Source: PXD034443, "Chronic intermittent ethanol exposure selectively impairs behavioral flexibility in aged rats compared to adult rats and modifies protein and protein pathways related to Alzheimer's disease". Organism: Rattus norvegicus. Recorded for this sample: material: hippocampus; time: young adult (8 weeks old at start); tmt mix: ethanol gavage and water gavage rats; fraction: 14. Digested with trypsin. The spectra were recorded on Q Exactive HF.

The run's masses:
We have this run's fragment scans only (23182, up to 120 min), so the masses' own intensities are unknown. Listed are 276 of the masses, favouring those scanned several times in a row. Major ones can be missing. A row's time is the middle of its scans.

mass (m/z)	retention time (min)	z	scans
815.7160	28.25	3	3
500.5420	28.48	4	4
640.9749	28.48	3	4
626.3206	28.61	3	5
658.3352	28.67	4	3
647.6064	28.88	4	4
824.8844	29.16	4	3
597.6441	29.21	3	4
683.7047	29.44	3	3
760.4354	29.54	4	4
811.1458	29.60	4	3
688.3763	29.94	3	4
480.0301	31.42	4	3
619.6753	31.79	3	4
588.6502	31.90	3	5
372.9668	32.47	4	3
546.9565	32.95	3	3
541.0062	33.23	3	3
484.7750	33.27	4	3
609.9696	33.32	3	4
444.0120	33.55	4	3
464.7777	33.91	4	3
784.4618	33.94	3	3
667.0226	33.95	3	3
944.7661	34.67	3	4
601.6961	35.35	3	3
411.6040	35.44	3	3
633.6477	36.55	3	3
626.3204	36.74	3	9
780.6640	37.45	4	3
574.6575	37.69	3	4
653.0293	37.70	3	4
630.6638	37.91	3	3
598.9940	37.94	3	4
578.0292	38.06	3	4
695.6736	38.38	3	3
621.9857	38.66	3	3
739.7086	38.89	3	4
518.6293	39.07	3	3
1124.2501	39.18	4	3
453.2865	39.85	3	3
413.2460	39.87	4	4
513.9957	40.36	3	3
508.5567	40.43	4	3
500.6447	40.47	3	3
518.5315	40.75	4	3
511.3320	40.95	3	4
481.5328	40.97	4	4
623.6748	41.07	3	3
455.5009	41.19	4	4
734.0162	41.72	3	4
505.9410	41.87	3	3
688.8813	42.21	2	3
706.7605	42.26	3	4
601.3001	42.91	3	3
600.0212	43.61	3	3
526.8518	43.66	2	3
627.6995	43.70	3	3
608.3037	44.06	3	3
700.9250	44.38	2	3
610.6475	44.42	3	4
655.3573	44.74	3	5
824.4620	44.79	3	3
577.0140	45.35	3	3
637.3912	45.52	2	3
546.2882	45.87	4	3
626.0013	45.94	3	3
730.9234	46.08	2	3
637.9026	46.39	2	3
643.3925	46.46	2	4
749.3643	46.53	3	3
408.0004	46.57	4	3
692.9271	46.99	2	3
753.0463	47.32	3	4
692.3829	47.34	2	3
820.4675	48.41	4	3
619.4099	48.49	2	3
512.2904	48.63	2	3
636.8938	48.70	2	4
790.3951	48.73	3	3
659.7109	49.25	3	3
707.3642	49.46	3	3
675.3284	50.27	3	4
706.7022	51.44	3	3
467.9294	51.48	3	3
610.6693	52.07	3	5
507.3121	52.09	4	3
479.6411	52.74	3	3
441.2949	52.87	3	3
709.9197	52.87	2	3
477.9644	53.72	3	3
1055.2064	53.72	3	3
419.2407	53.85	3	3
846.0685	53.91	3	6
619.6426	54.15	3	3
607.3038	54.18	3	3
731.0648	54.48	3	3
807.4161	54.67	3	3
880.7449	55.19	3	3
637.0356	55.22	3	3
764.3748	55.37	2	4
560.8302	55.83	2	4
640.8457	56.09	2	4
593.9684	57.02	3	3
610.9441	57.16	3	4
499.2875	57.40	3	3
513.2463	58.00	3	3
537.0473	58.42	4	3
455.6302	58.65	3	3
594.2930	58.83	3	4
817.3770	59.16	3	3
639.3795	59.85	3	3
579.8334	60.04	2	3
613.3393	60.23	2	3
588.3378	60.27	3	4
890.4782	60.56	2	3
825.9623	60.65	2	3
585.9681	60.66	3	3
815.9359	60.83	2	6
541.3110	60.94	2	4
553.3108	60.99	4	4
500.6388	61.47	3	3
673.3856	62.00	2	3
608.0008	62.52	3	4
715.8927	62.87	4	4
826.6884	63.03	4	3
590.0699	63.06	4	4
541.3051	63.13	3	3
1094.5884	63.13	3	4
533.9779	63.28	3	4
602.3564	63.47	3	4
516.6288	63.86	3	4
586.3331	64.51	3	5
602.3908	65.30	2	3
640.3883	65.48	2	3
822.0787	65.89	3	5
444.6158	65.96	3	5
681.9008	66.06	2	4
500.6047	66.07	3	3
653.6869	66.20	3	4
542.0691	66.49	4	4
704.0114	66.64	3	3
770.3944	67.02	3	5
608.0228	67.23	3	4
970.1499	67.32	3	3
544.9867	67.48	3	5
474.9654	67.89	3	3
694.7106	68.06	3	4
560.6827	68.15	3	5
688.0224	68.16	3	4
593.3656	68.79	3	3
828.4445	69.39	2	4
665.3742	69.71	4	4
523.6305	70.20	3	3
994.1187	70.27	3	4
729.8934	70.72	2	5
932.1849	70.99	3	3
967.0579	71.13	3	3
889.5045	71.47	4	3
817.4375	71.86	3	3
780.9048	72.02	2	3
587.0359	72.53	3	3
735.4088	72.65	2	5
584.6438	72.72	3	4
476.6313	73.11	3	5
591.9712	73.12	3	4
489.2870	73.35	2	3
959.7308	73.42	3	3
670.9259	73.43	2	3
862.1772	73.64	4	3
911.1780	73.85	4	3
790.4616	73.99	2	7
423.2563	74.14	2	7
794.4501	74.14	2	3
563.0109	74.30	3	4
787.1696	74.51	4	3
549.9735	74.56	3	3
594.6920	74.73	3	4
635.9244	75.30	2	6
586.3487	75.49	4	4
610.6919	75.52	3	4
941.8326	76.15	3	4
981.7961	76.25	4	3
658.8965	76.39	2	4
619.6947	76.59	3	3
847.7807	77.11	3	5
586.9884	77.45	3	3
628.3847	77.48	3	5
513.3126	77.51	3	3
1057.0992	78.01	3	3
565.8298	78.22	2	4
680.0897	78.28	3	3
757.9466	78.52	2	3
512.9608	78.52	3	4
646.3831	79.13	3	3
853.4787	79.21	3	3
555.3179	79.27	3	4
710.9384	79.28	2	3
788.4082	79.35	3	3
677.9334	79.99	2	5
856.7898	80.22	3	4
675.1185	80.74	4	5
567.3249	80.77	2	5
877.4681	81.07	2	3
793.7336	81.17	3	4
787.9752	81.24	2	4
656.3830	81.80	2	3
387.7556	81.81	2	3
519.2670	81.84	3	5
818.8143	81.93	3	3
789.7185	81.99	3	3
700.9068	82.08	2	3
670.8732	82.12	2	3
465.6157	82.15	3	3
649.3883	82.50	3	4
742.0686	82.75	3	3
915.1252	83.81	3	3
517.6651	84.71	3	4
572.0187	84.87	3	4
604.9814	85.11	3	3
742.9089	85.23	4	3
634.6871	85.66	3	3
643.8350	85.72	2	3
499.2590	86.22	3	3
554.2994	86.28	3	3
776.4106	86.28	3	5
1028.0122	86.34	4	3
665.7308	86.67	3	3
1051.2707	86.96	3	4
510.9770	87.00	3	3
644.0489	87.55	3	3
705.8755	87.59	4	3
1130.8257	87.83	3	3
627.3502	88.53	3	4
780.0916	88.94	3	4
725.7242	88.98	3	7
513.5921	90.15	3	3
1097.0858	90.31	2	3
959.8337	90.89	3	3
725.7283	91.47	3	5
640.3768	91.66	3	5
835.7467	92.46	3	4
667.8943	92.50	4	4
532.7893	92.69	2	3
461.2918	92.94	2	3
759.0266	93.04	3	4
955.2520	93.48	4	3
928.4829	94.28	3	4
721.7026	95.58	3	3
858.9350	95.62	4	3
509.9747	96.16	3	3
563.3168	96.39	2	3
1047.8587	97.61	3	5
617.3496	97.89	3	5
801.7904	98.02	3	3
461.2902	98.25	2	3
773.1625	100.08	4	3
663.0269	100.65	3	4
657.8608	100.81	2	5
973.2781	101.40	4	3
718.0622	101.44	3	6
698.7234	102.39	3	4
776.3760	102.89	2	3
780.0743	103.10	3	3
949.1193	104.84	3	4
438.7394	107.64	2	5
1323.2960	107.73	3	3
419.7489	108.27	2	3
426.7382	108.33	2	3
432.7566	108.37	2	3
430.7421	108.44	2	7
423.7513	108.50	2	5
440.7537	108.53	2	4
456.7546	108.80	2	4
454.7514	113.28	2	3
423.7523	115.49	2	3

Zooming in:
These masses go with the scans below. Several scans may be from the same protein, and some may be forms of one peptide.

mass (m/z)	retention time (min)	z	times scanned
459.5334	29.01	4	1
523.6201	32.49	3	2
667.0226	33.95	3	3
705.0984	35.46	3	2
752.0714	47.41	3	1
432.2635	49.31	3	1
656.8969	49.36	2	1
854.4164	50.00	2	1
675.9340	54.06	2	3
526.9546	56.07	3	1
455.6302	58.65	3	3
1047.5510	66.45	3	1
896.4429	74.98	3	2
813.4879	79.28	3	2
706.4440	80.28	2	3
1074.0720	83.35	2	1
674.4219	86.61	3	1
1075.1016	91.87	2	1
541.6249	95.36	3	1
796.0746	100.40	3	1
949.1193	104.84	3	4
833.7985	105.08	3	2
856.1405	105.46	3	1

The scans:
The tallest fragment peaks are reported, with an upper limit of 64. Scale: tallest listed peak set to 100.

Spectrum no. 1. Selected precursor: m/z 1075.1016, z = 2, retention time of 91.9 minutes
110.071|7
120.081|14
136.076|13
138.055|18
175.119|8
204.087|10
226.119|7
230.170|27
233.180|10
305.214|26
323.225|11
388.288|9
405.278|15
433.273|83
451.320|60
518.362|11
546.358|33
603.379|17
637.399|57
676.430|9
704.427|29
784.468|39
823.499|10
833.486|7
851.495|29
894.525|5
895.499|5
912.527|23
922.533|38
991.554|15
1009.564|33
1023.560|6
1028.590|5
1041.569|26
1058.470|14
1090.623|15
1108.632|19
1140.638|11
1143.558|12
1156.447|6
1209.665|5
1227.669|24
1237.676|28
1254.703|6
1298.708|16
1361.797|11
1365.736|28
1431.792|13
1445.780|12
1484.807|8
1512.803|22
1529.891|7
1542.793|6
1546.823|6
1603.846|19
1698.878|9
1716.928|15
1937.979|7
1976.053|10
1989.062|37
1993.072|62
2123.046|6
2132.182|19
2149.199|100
Fragment assignments: y1+ 451.320, y2+ 637.399, y3+ 784.468, y4+ 912.527, y5+ 1041.569, y6+ 1140.638, y7+ 1227.669, y8+ 1298.708, y9+ 1445.780, y10+ 1546.823, y11+ 1603.846, y12+ 1716.928, b1+ 433.273, b2+ 546.358, b3+ 603.379, b4+ 704.427, b5+ 851.495, b6+ 922.533, b7+ 1009.564, b8+ 1108.632, b9+ 1237.676, b10+ 1365.736, b11+ 1512.803, b12+ 1698.878, y4-NH3+ 895.499, y5-H2O+ 1023.560, y7-H2O+ 1209.665, b5-H2O+ 833.486, b7-H2O+ 991.554, b8-H2O+ 1090.623, a1+ 405.278, a2+ 518.362, a4+ 676.430, a5+ 823.499, a11+ 1484.807, p+ 2149.199, imm F 120.081, whole tag 305.214
Best candidate: [+304.2071]-QIGTFASVEQFWK[+304.2071], probability 99%
From: Eukaryotic translation initiation factor 4E type 2 (Eif4e2, A0A0U1RRU1)

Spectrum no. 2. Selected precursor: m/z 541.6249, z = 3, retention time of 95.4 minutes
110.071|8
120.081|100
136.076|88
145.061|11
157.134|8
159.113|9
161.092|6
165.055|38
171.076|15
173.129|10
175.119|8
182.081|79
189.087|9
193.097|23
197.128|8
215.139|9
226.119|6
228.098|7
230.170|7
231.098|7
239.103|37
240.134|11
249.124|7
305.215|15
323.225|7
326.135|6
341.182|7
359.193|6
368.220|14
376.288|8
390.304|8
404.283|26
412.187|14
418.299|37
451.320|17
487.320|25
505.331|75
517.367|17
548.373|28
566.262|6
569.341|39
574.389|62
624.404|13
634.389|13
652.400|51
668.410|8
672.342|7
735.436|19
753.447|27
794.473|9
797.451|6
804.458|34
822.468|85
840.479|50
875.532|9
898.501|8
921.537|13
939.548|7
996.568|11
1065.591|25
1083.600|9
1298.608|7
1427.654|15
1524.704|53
Fragment assignments: y1+ 182.081, y2+ 239.103, y3+ 326.135, b1+ 418.299, b2+ 505.331, b3+ 652.400, b4+ 753.447, b5+ 840.479, b6+ 939.548, b7+ 996.568, b8+ 1083.600, b2-H2O+ 487.320, b3-H2O+ 634.389, b4-H2O+ 735.436, b5-H2O+ 822.468, b6-H2O+ 921.537, b8-H2O+ 1065.591, a1+ 390.304, a3+ 624.404, internal GS 145.061, internal TS-CO 161.092, internal TS-H2O 171.076, internal TS 189.087, internal IT-H2O 197.128, internal IT 215.139, internal FT 249.124, internal GSIT 359.193, imm F 120.081, imm Y 136.076, whole tag 305.215
Best candidate: [+304.2071]-LSFTSVGSITSGY, probability 99%
From: Neurofilament light polypeptide (Nefl, P19527)

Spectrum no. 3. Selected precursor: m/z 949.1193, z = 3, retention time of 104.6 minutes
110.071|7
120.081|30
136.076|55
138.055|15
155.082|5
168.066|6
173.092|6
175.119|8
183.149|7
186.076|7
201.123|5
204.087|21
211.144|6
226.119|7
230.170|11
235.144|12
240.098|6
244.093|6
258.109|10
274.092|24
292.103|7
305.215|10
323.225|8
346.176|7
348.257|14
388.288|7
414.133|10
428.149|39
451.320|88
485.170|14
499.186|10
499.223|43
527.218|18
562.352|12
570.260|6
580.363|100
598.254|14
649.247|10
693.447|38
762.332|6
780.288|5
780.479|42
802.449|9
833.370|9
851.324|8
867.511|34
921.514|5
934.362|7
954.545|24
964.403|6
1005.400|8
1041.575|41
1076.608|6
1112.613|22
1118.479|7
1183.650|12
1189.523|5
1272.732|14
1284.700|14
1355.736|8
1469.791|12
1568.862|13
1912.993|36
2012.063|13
Fragment assignments: none
Best candidate: no confident match

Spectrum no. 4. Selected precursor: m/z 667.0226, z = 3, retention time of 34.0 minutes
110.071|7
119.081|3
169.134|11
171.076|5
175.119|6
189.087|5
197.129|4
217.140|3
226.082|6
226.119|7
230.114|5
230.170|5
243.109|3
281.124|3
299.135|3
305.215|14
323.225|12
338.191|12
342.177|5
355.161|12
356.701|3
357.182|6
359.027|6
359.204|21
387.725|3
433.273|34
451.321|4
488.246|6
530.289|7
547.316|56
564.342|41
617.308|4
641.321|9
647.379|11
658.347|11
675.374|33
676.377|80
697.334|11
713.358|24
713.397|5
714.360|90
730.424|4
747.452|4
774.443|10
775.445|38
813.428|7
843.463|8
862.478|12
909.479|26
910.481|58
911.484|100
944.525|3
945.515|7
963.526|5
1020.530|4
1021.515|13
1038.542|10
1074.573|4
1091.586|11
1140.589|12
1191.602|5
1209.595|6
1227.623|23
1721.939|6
Fragment assignments: y1+ 175.119, y3+ 359.204, y4+ 488.246, y6+ 713.358, y6++ 357.182, y8+ 909.479, b1+ 433.273, b2+ 547.316, b3+ 675.374, b4+ 774.443, y3-NH3+ 342.177, b2-NH3+ 530.289, b3-NH3+ 658.347, b5-H2O+ 843.463, a3+ 647.379, internal PQE 355.161, whole tag 305.215
Best candidate: [+304.2071]-QNQVSTQPVPQEPSR, probability 99%
From: Catenin delta 2 (Ctnnd2, F1M787)

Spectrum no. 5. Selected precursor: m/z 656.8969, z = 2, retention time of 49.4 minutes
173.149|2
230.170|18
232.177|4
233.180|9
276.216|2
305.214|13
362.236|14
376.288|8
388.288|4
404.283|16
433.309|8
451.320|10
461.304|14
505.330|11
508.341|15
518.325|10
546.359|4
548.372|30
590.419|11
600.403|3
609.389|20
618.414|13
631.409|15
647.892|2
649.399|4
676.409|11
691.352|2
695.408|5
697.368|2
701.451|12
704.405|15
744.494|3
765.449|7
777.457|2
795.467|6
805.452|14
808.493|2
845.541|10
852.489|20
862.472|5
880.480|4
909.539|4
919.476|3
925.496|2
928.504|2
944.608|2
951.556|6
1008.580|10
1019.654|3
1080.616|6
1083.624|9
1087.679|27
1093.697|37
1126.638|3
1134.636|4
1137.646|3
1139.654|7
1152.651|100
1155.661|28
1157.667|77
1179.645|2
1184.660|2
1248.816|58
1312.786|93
Fragment assignments: y1+ 451.320, y2+ 508.341, y3+ 609.389, y4+ 795.467, y5+ 852.489, y6+ 951.556, b1+ 362.236, b2+ 461.304, b3+ 518.325, b4+ 704.405, b5+ 805.452, b6+ 862.472, y4-H2O+ 777.457, a2+ 433.309, a4+ 676.409, p-H2O++ 647.892, p+ 1312.786, whole tag 305.214
Best candidate: [+304.2071]-GVGWTGK[+304.2071], probability 99%
From: Sodium- and chloride-dependent GABA transporter 1 (Slc6a1, P23978)

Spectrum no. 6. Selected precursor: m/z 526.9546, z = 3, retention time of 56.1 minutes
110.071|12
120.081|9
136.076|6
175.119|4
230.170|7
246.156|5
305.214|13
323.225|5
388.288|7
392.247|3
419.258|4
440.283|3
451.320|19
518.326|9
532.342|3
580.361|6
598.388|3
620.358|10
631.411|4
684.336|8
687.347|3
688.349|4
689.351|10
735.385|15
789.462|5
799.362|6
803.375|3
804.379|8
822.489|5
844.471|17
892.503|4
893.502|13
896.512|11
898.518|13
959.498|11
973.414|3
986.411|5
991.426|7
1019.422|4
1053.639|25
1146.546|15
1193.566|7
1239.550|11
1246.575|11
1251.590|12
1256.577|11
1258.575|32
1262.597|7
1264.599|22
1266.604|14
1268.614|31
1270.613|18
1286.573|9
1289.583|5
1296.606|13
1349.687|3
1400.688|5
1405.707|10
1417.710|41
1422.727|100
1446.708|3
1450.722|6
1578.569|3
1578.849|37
Fragment assignments: y1+ 451.320, y4+ 844.471, y5+ 959.498, b1+ 392.247, b3+ 620.358, b4+ 735.385, p+ 1578.849, whole tag 305.214
Best candidate: [+304.2071]-SIDDLEEK[+304.2071], carrying a sodium ion in place of a proton (+21.982 Da) at an undetermined site, probability 40%
From: a variant or close relative of Tropomyosin alpha-1 chain (Tpm1, P04692), if the peptide is right

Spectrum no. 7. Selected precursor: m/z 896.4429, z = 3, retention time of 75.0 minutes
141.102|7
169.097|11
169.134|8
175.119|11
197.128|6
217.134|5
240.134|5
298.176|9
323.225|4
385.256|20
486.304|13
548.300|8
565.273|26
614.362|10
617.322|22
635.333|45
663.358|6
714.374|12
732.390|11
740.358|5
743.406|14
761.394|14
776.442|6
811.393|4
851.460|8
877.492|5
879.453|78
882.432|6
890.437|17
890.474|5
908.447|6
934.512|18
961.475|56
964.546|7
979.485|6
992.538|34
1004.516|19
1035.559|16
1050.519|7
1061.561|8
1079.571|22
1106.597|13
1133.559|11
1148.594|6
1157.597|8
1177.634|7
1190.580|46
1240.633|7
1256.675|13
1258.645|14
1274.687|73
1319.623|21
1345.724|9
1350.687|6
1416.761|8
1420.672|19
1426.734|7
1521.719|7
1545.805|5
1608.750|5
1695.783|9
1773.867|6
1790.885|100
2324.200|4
Fragment assignments: y1+ 175.119, y3+ 385.256, y4+ 486.304, y5+ 614.362, y6+ 743.406, y7+ 890.474, y8+ 1004.516, y9+ 1133.559, y10+ 1190.580, y11+ 1319.623, y12+ 1420.672, y13+ 1521.719, y14+ 1608.750, y15+ 1695.783, b3+ 548.300, b4+ 635.333, b5+ 732.390, b6+ 879.453, b7+ 992.538, b8+ 1079.571, b4-H2O+ 617.322, b5-H2O+ 714.374, b8-H2O+ 1061.561, b9-H2O+ 1148.594, b11-H2O+ 1350.687, a6+ 851.460, a7+ 964.546, p-H2O+++ 890.437
Best candidate: [+304.2071]-DGASPFISSTTEGENFEQTPLR, probability 99%
From: DENN domain-containing protein 5A (Dennd5a, G3V7Q0)

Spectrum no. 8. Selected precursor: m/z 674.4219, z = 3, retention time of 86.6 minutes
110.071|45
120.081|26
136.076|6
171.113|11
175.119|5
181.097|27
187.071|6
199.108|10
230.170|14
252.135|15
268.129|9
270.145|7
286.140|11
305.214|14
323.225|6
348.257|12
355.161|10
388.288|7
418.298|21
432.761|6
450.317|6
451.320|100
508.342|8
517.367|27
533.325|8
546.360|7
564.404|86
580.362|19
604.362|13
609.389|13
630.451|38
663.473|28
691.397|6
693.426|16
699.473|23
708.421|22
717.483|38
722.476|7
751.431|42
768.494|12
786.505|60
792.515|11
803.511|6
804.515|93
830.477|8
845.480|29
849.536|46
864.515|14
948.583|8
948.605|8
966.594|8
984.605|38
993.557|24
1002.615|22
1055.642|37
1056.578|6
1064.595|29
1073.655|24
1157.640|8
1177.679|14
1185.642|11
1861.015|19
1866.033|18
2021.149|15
Fragment assignments: y1+ 451.320, y2+ 564.404, y3+ 663.473, y4+ 792.515, y5+ 849.536, y6+ 948.605, b1+ 418.298, b2+ 517.367, b3+ 630.451, b4+ 717.483, b5+ 804.515, b7+ 1002.615, b8+ 1073.655, b4-H2O+ 699.473, b5-H2O+ 786.505, b7-H2O+ 984.605, b8-H2O+ 1055.642, internal AV 171.113, internal PT-H2O 181.097, internal GE 187.071, internal PT 199.108, internal PTA-H2O 252.135, internal SPT-H2O 268.129, internal PTA 270.145, internal SPT 286.140, whole tag 305.214
Best candidate: [+304.2071]-IVLSSPTAVGEVLK[+304.2071], probability 99%
From: Transcription termination factor 2, mitochondrial (Mterf2, Q5XIE2)

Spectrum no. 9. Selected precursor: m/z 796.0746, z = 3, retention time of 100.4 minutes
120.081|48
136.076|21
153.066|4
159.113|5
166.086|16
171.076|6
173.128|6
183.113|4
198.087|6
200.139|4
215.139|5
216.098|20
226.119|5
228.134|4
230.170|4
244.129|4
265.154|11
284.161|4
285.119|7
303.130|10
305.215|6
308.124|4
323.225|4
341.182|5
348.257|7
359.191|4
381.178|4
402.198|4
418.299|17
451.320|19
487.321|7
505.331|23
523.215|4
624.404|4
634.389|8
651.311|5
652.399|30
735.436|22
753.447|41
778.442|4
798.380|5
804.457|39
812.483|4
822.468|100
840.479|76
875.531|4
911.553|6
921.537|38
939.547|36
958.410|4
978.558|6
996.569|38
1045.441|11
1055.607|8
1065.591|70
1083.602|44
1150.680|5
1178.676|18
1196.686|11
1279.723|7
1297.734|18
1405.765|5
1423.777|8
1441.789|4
Against scan 2, the neutral mass is about 763.35 Da heavier. Shared peaks include that scan's b1+, b2+, b3+, b4+, b5+, b6+, b7+ and b8+.
Fragment assignments: y1+ 166.086, y2+ 265.154, b1+ 418.299, b2+ 505.331, b3+ 652.399, b4+ 753.447, b5+ 840.479, b6+ 939.547, b7+ 996.569, b8+ 1083.602, b9+ 1196.686, b10+ 1297.734, b12+ 1441.789, b2-H2O+ 487.321, b3-H2O+ 634.389, b4-H2O+ 735.436, b5-H2O+ 822.468, b6-H2O+ 921.537, b7-H2O+ 978.558, b8-H2O+ 1065.591, b9-H2O+ 1178.676, b10-H2O+ 1279.723, b12-H2O+ 1423.777, a3+ 624.404, a5+ 812.483, a6+ 911.553, a8+ 1055.607, internal SQ-H2O 198.087, internal QV-CO 200.139, internal IT 215.139, internal SQ 216.098, internal SVG-H2O 226.119, internal QV 228.134, internal SVG 244.129, internal SQS-H2O 285.119, internal SQS 303.130, internal SGY 308.124, internal GSIT 359.191, internal SSQV 402.198, imm F 120.081, imm Y 136.076, whole tag 305.215
Best candidate: [+304.2071]-LSFTSVGSITSGYSQSSQVF, probability 99%
From: Neurofilament light polypeptide (Nefl, P19527)

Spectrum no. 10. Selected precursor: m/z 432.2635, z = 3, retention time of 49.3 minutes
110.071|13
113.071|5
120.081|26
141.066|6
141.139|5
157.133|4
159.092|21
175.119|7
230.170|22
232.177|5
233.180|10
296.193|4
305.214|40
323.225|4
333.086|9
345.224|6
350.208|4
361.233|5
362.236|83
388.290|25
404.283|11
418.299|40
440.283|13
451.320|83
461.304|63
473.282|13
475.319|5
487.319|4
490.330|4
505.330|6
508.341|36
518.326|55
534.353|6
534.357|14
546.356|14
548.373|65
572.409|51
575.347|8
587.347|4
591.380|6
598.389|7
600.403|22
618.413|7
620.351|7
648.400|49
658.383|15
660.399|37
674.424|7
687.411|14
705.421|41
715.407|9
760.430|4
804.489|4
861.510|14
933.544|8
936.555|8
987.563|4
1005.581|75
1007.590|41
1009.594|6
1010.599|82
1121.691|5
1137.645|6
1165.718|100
Relative to scan 5, the neutral mass is about 18.01 Da lighter. Recurring here: scan 5's b1+, b2+, b3+, y1+ and y2+. Moved by the same mass: that scan's y3+ to 591.380, y6+ to 933.544.
Fragment assignments: y1+ 451.320, y2+ 508.341, y3+ 591.380, y3++ 296.193, y6+ 933.544, b1+ 362.236, b2+ 461.304, b3+ 518.326, y4-NH3+ 760.430, a3+ 490.330, imm W 159.092, whole tag 305.214
Best candidate: [+304.2071]-GVGWT[-18.0106]GK[+304.2071], probability 90%
From: Sodium- and chloride-dependent GABA transporter 1 (Slc6a1, P23978)

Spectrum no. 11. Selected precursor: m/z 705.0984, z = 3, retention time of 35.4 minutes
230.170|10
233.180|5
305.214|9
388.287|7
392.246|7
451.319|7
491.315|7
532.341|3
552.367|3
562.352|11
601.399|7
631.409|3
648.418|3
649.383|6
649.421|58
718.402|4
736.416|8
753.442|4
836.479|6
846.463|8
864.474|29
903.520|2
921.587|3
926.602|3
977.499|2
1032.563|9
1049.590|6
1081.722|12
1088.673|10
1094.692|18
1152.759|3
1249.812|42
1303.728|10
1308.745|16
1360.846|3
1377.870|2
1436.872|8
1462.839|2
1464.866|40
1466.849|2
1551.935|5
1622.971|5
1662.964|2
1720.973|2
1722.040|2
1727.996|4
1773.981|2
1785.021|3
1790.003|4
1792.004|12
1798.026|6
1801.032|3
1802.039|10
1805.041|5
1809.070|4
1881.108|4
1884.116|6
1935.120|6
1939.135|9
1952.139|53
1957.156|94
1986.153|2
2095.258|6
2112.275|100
Fragment assignments: y1+ 451.319, y2+ 552.367, y3+ 649.421, y4+ 1081.722, y5+ 1152.759, y6+ 1249.812, y7+ 1377.870, y9+ 1551.935, y10+ 1622.971, y11+ 1722.040, b1+ 392.246, b2+ 491.315, b3+ 562.352, b4+ 649.383, b5+ 736.416, b6+ 864.474, b8+ 1032.563, b9+ 1464.866, b11+ 1662.964, y3-H2O+ 631.409, y7-NH3+ 1360.846, b5-H2O+ 718.402, b6-H2O+ 846.463, a6+ 836.479, a9+ 1436.872, internal PAK[+304.2071] 601.399, whole tag 305.214
Best candidate: [+304.2071]-SVASSQPAK[+304.2071]PTK[+304.2071], probability 99%
From: Tight junction protein ZO-1 (Tjp1, A0A0G2K2P5)

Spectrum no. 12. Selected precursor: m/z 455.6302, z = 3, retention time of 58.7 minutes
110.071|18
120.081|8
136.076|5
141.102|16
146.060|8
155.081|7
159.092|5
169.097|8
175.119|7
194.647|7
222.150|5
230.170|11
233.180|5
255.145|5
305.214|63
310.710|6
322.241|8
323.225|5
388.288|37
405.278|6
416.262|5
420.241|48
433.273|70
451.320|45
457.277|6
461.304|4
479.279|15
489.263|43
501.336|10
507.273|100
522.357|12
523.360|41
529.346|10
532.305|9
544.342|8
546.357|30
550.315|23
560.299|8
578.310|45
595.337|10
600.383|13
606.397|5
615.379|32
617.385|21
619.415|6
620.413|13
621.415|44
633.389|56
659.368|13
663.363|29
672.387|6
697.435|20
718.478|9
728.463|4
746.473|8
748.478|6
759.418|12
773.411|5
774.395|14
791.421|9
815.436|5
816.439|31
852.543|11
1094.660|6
Fragment assignments: y1+ 451.320, y2+ 522.357, y3+ 619.415, b1+ 433.273, b2+ 546.357, b3+ 633.389, b4+ 746.473, b3-H2O+ 615.379, b4-H2O+ 728.463, a1+ 405.278, a4+ 718.478, whole tag 305.214
Best candidate: [+304.2071]-QISLPAK[+304.2071], probability 99%
From: Mitochondrial glutamate carrier 1 (Slc25a22, A0A0G2K5L2)

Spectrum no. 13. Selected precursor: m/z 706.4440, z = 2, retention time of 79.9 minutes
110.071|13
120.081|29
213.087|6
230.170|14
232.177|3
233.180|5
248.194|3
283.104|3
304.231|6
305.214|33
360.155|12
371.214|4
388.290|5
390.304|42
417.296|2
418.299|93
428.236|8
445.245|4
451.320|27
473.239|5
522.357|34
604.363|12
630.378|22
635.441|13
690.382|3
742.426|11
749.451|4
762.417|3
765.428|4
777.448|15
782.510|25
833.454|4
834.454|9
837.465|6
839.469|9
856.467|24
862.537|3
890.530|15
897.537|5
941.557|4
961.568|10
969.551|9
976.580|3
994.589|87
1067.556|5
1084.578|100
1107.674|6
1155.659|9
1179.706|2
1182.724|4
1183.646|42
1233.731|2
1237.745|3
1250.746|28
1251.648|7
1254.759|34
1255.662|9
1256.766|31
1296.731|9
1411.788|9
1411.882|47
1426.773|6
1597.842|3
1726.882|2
Fragment assignments: y1+ 451.320, y2+ 522.357, y3+ 635.441, y4+ 782.510, y5+ 897.537, y6+ 994.589, b1+ 418.299, b3+ 630.378, b4+ 777.448, b5+ 890.530, b6+ 961.568, y6-H2O+ 976.580, a1+ 390.304, a4+ 749.451, a5+ 862.537, p+ 1411.882, internal PD 213.087, internal PDF 360.155, internal PDFI 473.239, imm F 120.081, whole tag 305.214
Best candidate: [+304.2071]-LPDFIAK[+304.2071], probability 90%; alternatively [+304.2071]-LPDFLAK[+304.2071], probability 10%
The sequence fits with Ile and with Leu.
From: Sortilin (Sort1, O54861) (or a close relative)

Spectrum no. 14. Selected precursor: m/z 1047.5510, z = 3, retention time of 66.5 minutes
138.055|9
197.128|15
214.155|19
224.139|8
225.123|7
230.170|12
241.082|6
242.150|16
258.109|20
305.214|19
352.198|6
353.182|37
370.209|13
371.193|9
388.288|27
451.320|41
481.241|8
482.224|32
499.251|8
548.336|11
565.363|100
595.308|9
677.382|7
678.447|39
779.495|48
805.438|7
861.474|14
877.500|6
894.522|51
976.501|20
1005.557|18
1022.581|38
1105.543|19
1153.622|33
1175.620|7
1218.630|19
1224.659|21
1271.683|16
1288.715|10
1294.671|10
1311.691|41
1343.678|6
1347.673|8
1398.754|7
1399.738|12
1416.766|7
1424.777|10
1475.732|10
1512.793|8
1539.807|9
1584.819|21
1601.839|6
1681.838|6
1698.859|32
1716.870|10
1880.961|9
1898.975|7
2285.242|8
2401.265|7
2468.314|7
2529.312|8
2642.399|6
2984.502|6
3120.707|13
Fragment assignments: y1+ 451.320, y2+ 565.363, y3+ 678.447, y4+ 779.495, y5+ 894.522, y6+ 1022.581, y7+ 1153.622, y8+ 1224.659, y9+ 1311.691, y10+ 1424.777, y11+ 1539.807, y15+ 2285.242, y17+ 2529.312, y18+ 2642.399, b2+ 242.150, b3+ 370.209, b4+ 499.251, b8+ 1288.715, b9+ 1416.766, b11+ 1601.839, b12+ 1716.870, y2-NH3+ 548.336, y5-NH3+ 877.500, y6-NH3+ 1005.557, y9-NH3+ 1294.671, b2-H2O+ 224.139, b2-NH3+ 225.123, b3-H2O+ 352.198, b3-NH3+ 353.182, b4-H2O+ 481.241, b4-NH3+ 482.224, b5-NH3+ 595.308, b8-NH3+ 1271.683, b9-H2O+ 1398.754, b9-NH3+ 1399.738, b10-H2O+ 1512.793, b11-NH3+ 1584.819, b12-H2O+ 1698.859, b14-H2O+ 1898.975, a2+ 214.155, internal QE 258.109, internal LQE 371.193, internal EDK[+304.2071] 677.382, internal EDK[+304.2071]Q 805.438, whole tag 305.214
Best candidate: QLQELEDK[+304.2071]QNADISAMQDTINK[+304.2071], probability 99%
From: Neurofilament light polypeptide (Nefl, P19527)

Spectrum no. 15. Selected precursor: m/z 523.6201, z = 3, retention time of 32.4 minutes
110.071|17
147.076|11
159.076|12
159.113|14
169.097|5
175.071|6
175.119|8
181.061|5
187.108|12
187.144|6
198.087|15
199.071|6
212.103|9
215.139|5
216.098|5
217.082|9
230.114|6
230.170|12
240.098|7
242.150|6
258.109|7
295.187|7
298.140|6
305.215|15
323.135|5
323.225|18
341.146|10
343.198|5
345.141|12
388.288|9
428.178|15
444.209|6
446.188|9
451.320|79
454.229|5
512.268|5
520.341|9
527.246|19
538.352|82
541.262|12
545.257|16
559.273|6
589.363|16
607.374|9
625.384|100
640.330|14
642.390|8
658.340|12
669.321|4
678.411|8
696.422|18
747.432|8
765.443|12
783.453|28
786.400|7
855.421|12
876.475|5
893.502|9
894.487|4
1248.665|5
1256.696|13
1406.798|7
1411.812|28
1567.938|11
Fragment assignments: y1+ 451.320, y2+ 538.352, y3+ 625.384, y4+ 696.422, y5+ 783.453, b2+ 187.108, b4+ 444.209, b5+ 545.257, b6+ 658.340, b7+ 786.400, y2-H2O+ 520.341, y3-H2O+ 607.374, y4-H2O+ 678.411, y5-H2O+ 765.443, y6-H2O+ 893.502, y6-NH3+ 894.487, b2-H2O+ 169.097, b3-H2O+ 298.140, b5-H2O+ 527.246, b6-H2O+ 640.330, b8-H2O+ 855.421, a2+ 159.113, internal SS-CO 147.076, internal SA 159.076, internal SS 175.071, internal TL-CO 187.144, internal QS-H2O 198.087, internal SE-H2O 199.071, internal QT-H2O 212.103, internal TL 215.139, internal QS 216.098, internal SE 217.082, internal QT 230.114, internal EQ-H2O 240.098, internal LQ 242.150, internal EQ 258.109, internal QTL 343.198, internal SEQ 345.141, internal SEQT 446.188, whole tag 305.215
Best candidate: VSEQTLQSASSK[+304.2071], probability 99%
From: Synaptojanin-1 (Synj1, Q62910)

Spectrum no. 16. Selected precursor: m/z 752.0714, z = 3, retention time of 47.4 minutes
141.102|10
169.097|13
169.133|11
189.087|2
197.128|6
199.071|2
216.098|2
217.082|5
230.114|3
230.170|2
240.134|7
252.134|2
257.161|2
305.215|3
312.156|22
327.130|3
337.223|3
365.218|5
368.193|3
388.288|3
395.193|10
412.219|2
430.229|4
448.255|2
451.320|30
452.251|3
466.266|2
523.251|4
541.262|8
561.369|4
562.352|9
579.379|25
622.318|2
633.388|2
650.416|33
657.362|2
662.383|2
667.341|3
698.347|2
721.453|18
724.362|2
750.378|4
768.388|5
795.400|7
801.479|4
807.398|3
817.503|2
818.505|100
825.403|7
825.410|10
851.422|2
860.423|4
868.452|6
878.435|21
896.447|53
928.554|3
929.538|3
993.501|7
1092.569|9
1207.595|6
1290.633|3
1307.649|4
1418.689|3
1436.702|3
Fragment assignments: y1+ 451.320, y2+ 579.379, y3+ 650.416, y4+ 721.453, y5+ 818.505, b5+ 466.266, b8+ 768.388, b9+ 825.410, b10+ 896.447, b11+ 993.501, b12+ 1092.569, b13+ 1207.595, b15+ 1436.702, y2-H2O+ 561.369, y2-NH3+ 562.352, y3-NH3+ 633.388, y5-NH3+ 801.479, y6-NH3+ 929.538, b5-H2O+ 448.255, b7-H2O+ 622.318, b8-H2O+ 750.378, b9-H2O+ 807.398, b10-H2O+ 878.435, b14-H2O+ 1290.633, b15-H2O+ 1418.689, a10+ 868.452, internal AP-CO 141.102, internal AP 169.097, internal PV-CO 169.133, internal DT-CO 189.087, internal PV 197.128, internal DT-H2O 199.071, internal SQ 216.098, internal DT 217.082, internal TQ 230.114, internal PAA 240.134, internal PGP 252.134, internal PVD 312.156, internal PGPL 365.218, internal QPAA 368.193, internal PGPLS 452.251, internal PVDTQ 541.262, whole tag 305.215
Best candidate: TPGPLSSQGAPVDTQPAAQK[+304.2071], probability 99%
From: Synaptojanin-1 (Synj1, Q62910)

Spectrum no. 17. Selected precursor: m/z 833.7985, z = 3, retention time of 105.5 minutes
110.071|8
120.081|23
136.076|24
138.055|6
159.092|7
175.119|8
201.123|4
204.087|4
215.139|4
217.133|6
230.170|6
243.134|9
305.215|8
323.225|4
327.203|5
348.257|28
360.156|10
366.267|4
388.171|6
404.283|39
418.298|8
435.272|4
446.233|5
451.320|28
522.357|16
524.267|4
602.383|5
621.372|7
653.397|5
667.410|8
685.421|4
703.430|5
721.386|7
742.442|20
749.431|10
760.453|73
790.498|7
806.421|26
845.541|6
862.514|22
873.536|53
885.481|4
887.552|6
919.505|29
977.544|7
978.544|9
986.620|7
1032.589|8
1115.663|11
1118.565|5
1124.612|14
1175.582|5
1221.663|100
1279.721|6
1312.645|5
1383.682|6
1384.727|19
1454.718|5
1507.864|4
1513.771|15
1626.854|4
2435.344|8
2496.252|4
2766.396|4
Fragment assignments: y1+ 175.119, y3+ 435.272, y5+ 621.372, y6+ 749.431, y7+ 862.514, y8+ 977.544, y9+ 1124.612, y10+ 1221.663, y11+ 1384.727, y12+ 1513.771, y13+ 1626.854, b1+ 404.283, b3+ 602.383, b4+ 703.430, b5+ 760.453, b6+ 873.536, b7+ 986.620, b8+ 1115.663, b4-H2O+ 685.421, b5-H2O+ 742.442, a6+ 845.541, internal IE-CO 215.139, internal IE 243.134, internal PFD 360.156, imm F 120.081, imm Y 136.076, whole tag 305.215
Best candidate: [+304.2071]-VPTTGIIEYPFDLQSVIFR, probability 99%
From: Guanine nucleotide-binding protein G(q) subunit alpha (Gnaq, P82471)

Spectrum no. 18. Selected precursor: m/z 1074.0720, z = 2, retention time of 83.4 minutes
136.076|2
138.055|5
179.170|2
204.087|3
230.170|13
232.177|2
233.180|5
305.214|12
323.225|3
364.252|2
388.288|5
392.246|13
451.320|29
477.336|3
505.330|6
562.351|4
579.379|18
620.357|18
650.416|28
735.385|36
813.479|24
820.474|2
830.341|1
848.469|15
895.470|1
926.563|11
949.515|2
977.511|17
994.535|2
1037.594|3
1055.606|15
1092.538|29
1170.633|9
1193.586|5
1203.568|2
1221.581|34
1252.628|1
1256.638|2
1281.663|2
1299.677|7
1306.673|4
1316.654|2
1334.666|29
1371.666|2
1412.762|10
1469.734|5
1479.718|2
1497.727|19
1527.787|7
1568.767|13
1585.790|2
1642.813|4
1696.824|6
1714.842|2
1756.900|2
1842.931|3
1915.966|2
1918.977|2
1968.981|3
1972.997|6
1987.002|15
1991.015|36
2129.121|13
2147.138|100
Fragment assignments: y1+ 451.320, y2+ 579.379, y3+ 650.416, y4+ 813.479, y5+ 926.563, y6+ 1055.606, y7+ 1170.633, y8+ 1299.677, y9+ 1412.762, y10+ 1527.787, y11+ 1642.813, b1+ 392.246, b2+ 505.330, b3+ 620.357, b4+ 735.385, b5+ 848.469, b6+ 977.511, b7+ 1092.538, b8+ 1221.581, b9+ 1334.666, b10+ 1497.727, b11+ 1568.767, b12+ 1696.824, y2-NH3+ 562.351, y6-H2O+ 1037.594, y8-H2O+ 1281.663, b8-H2O+ 1203.568, b9-H2O+ 1316.654, b10-H2O+ 1479.718, a1+ 364.252, a2+ 477.336, a5+ 820.474, a6+ 949.515, a8+ 1193.586, a9+ 1306.673, a10+ 1469.734, p+ 2147.138, imm Y 136.076, whole tag 305.214
Best candidate: [+304.2071]-SIDDLEDELYAQK[+304.2071], probability 99%
From: Tropomyosin alpha-1 chain (Tpm1, P04692)

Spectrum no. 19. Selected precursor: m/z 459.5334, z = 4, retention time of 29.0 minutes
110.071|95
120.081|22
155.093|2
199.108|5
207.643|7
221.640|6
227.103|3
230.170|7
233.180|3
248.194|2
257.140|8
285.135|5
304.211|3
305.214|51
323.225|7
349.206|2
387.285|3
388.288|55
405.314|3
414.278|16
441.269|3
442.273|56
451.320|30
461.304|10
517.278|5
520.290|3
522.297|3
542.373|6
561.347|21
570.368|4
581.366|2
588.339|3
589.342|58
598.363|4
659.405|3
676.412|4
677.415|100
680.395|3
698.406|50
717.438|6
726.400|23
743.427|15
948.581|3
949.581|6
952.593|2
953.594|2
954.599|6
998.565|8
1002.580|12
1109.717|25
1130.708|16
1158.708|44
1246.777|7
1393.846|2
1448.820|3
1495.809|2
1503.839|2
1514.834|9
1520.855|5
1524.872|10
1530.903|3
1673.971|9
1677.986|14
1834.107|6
Fragment assignments: y1+ 451.320, y3+ 677.415, y4+ 1109.717, y5+ 1246.777, y6+ 1393.846, b1+ 442.273, b1++ 221.640, b2+ 589.342, b3+ 726.400, b4+ 1158.708, y3-H2O+ 659.405, a1+ 414.278, a2+ 561.347, a3+ 698.406, a4+ 1130.708, internal PE-CO 199.108, internal PE 227.103, internal FH-CO 257.140, internal FH 285.135, internal HK[+304.2071]-CO 542.373, internal HK[+304.2071] 570.368, internal FHK[+304.2071] 717.438, imm H 110.071, imm F 120.081, whole tag 305.214
Best candidate: [+304.2071]-HFHK[+304.2071]PEK[+304.2071], probability 99%
From: DENN domain-containing protein 5A (Dennd5a, G3V7Q0)

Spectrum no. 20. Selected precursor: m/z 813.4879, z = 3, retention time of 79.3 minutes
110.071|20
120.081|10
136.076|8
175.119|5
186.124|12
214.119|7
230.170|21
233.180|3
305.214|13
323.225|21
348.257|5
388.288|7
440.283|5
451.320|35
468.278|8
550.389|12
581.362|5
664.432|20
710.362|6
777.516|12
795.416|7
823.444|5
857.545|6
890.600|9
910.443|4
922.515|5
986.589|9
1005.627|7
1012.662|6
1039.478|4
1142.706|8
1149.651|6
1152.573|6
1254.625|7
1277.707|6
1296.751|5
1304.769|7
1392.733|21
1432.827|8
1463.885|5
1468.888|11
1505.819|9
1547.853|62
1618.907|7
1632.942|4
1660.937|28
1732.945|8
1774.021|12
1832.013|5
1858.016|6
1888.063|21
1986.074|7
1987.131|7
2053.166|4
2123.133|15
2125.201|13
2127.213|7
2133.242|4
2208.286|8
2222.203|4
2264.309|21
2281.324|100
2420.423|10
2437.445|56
Fragment assignments: y1+ 451.320, y2+ 550.389, y3+ 664.432, y4+ 777.516, y5+ 890.600, y6+ 1005.627, y8+ 1296.751, b1+ 468.278, b2+ 581.362, b4+ 1142.706, a1+ 440.283, imm Y 136.076, whole tag 305.214
Best candidate: [+304.2071]-YLK[+304.2071]EYQDLLNVK[+304.2071], probability 99%
From: Neurofilament light polypeptide (Nefl, P19527)

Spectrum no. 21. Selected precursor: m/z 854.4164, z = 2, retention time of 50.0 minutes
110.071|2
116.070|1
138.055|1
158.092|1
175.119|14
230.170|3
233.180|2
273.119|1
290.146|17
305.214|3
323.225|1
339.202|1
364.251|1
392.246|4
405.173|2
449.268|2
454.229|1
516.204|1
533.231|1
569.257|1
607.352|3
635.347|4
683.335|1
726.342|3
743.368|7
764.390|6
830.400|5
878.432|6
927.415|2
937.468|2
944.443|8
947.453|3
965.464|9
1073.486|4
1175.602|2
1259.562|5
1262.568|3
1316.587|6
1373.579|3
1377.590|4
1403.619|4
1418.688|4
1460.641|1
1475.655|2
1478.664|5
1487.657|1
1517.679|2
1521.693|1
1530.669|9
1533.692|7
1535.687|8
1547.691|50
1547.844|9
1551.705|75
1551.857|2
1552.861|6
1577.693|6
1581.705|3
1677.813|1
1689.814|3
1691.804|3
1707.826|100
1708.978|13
Fragment assignments: y1+ 175.119, y2+ 290.146, y3+ 405.173, y4+ 533.231, y6+ 743.368, y7+ 830.400, y8+ 944.443, y9+ 1073.486, y10+ 1259.562, y11+ 1316.587, b1+ 392.246, b2+ 449.268, b3+ 635.347, b4+ 764.390, b5+ 878.432, b6+ 965.464, b8+ 1175.602, b10+ 1418.688, y1-NH3+ 158.092, y2-NH3+ 273.119, y4-NH3+ 516.204, y6-NH3+ 726.342, y8-NH3+ 927.415, b6-H2O+ 947.453, a1+ 364.251, a3+ 607.352, a6+ 937.468, p+ 1707.826, internal PLQ 339.202, internal PLQD 454.229, internal PLQDD 569.257, whole tag 305.214
Best candidate: [+304.2071]-SGWENSPLQDDR, probability 99%
From: Catenin delta 2 (Ctnnd2, F1M787)

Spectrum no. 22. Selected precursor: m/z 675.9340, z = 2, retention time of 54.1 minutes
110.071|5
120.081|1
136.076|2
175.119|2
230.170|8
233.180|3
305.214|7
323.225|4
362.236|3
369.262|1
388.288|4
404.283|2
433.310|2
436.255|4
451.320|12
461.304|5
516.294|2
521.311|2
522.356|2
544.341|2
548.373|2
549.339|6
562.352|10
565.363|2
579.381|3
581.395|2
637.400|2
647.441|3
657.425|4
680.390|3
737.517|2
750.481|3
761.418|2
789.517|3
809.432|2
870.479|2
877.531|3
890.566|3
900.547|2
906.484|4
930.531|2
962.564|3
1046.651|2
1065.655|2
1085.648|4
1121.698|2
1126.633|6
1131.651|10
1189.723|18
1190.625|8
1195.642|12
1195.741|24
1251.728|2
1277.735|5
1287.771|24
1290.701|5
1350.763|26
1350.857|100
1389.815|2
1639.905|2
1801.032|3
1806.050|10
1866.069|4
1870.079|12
Fragment assignments: y1+ 451.320, y2+ 522.356, y3+ 579.381, y5+ 789.517, y6+ 890.566, b1+ 362.236, b2+ 461.304, b3+ 562.352, b7+ 900.547, b3-H2O+ 544.341, b4-H2O+ 657.425, a2+ 433.310, p+ 1350.857, whole tag 305.214
Best candidate: [+304.2071]-GVTLPGAK[+304.2071], probability 85%
From: Sodium- and chloride-dependent GABA transporter 1 (Slc6a1, P23978)

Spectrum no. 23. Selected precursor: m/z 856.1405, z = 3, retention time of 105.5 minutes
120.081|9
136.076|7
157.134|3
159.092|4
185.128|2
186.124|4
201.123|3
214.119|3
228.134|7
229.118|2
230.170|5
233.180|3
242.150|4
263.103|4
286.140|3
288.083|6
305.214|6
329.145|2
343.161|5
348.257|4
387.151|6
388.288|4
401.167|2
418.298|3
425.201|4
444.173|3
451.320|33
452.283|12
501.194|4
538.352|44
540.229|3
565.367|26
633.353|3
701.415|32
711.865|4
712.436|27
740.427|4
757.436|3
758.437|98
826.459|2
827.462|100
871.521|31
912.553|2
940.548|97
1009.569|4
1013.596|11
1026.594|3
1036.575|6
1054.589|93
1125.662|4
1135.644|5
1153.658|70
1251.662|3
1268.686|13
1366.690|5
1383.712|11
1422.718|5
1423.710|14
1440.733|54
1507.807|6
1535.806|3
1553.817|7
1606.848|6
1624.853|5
Fragment assignments: y1+ 451.320, y2+ 538.352, y3+ 701.415, y4+ 758.437, y5+ 871.521, y7+ 1013.596, b1+ 452.283, b2+ 565.367, b3+ 712.436, b4+ 827.462, b5+ 940.548, b6+ 1054.589, b7+ 1153.658, b8+ 1268.686, b9+ 1383.712, b10+ 1440.733, b11+ 1553.817, b12+ 1624.853, y4-H2O+ 740.427, b6-H2O+ 1036.575, b7-H2O+ 1135.644, b8-NH3+ 1251.662, b9-NH3+ 1366.690, b10-H2O+ 1422.718, b10-NH3+ 1423.710, b11-H2O+ 1535.806, b12-H2O+ 1606.848, a5+ 912.553, a6+ 1026.594, a7+ 1125.662, internal LA-CO 157.134, internal LA 185.128, internal NV-CO 186.124, internal DL-CO 201.123, internal NV 214.119, internal LN 228.134, internal DL 229.118, internal GLA 242.150, internal FD 263.103, internal DGL 286.140, internal DDG 288.083, internal NVD 329.145, internal DLN 343.161, internal VDDG 387.151, internal DDGL 401.167, internal NVDD 444.173, imm F 120.081, imm Y 136.076, whole tag 305.214
Best candidate: [+304.2071]-FLFDLNVDDGLAALGYSK[+304.2071], probability 99%
From: Hydroxyacid-oxoacid transhydrogenase, mitochondrial (Adhfe1, Q4QQW3)

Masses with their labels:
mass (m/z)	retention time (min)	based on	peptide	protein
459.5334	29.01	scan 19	[+304.2071]-HFHK[+304.2071]PEK[+304.2071]	Dennd5a
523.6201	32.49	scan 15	VSEQTLQSASSK[+304.2071]	Synj1
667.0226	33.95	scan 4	[+304.2071]-QNQVSTQPVPQEPSR	Ctnnd2
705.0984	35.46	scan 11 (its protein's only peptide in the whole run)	[+304.2071]-SVASSQPAK[+304.2071]PTK[+304.2071]	Tjp1 (rests on one peptide)
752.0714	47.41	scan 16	TPGPLSSQGAPVDTQPAAQK[+304.2071]	Synj1
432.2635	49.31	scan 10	[+304.2071]-GVGWT[-18.0106]GK[+304.2071]	Slc6a1
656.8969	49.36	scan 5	[+304.2071]-GVGWTGK[+304.2071]	Slc6a1
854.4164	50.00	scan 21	[+304.2071]-SGWENSPLQDDR	Ctnnd2
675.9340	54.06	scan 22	[+304.2071]-GVTLPGAK[+304.2071]	Slc6a1
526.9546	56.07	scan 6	[+304.2071]-SIDDLEEK[+304.2071] with a sodium ion in place of a proton (+21.982 Da) (unlocalised) (only a guess)	a variant or close relative of Tpm1, if the peptide is right
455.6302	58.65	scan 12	[+304.2071]-QISLPAK[+304.2071]	Slc25a22
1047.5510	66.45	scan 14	QLQELEDK[+304.2071]QNADISAMQDTINK[+304.2071]	Nefl
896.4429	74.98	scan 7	[+304.2071]-DGASPFISSTTEGENFEQTPLR	Dennd5a
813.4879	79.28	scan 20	[+304.2071]-YLK[+304.2071]EYQDLLNVK[+304.2071]	Nefl
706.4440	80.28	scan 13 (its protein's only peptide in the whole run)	[+304.2071]-LPDFIAK[+304.2071]	Sort1 (or a close relative) (rests on one peptide)
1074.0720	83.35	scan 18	[+304.2071]-SIDDLEDELYAQK[+304.2071]	Tpm1
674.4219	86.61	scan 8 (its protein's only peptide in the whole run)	[+304.2071]-IVLSSPTAVGEVLK[+304.2071]	Mterf2 (rests on one peptide)
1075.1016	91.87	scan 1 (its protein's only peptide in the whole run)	[+304.2071]-QIGTFASVEQFWK[+304.2071]	Eif4e2 (rests on one peptide)
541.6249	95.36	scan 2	[+304.2071]-LSFTSVGSITSGY	Nefl
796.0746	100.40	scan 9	[+304.2071]-LSFTSVGSITSGYSQSSQVF	Nefl
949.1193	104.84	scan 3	no label	-
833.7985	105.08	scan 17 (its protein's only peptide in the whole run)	[+304.2071]-VPTTGIIEYPFDLQSVIFR	Gnaq (rests on one peptide)
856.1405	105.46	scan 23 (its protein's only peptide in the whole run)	[+304.2071]-FLFDLNVDDGLAALGYSK[+304.2071]	Adhfe1 (rests on one peptide)

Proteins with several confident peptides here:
- Scans 2, 9, 14 and 20: 4 peptides of Neurofilament light polypeptide (Nefl, P19527). These scans cover residues 333-354, 369-380 and 401-420 of its 542 residues.
- Scans 4 and 21: 2 peptides of Catenin delta 2 (Ctnnd2, F1M787). These scans cover residues 688-699 and 1159-1173 of its 1247 residues.
- Scans 5, 10 and 22: 2 peptides of Sodium- and chloride-dependent GABA transporter 1 (Slc6a1, P23978). These scans cover residues 232-238 and 258-265 of its 599 residues.
- Scans 7 and 19: 2 peptides of DENN domain-containing protein 5A (Dennd5a, G3V7Q0). These scans cover residues 49-70 and 1122-1128 of its 1287 residues.
- Scans 15 and 16: 2 peptides of Synaptojanin-1 (Synj1, Q62910). These scans cover residues 504-515 and 1075-1094 of its 1574 residues.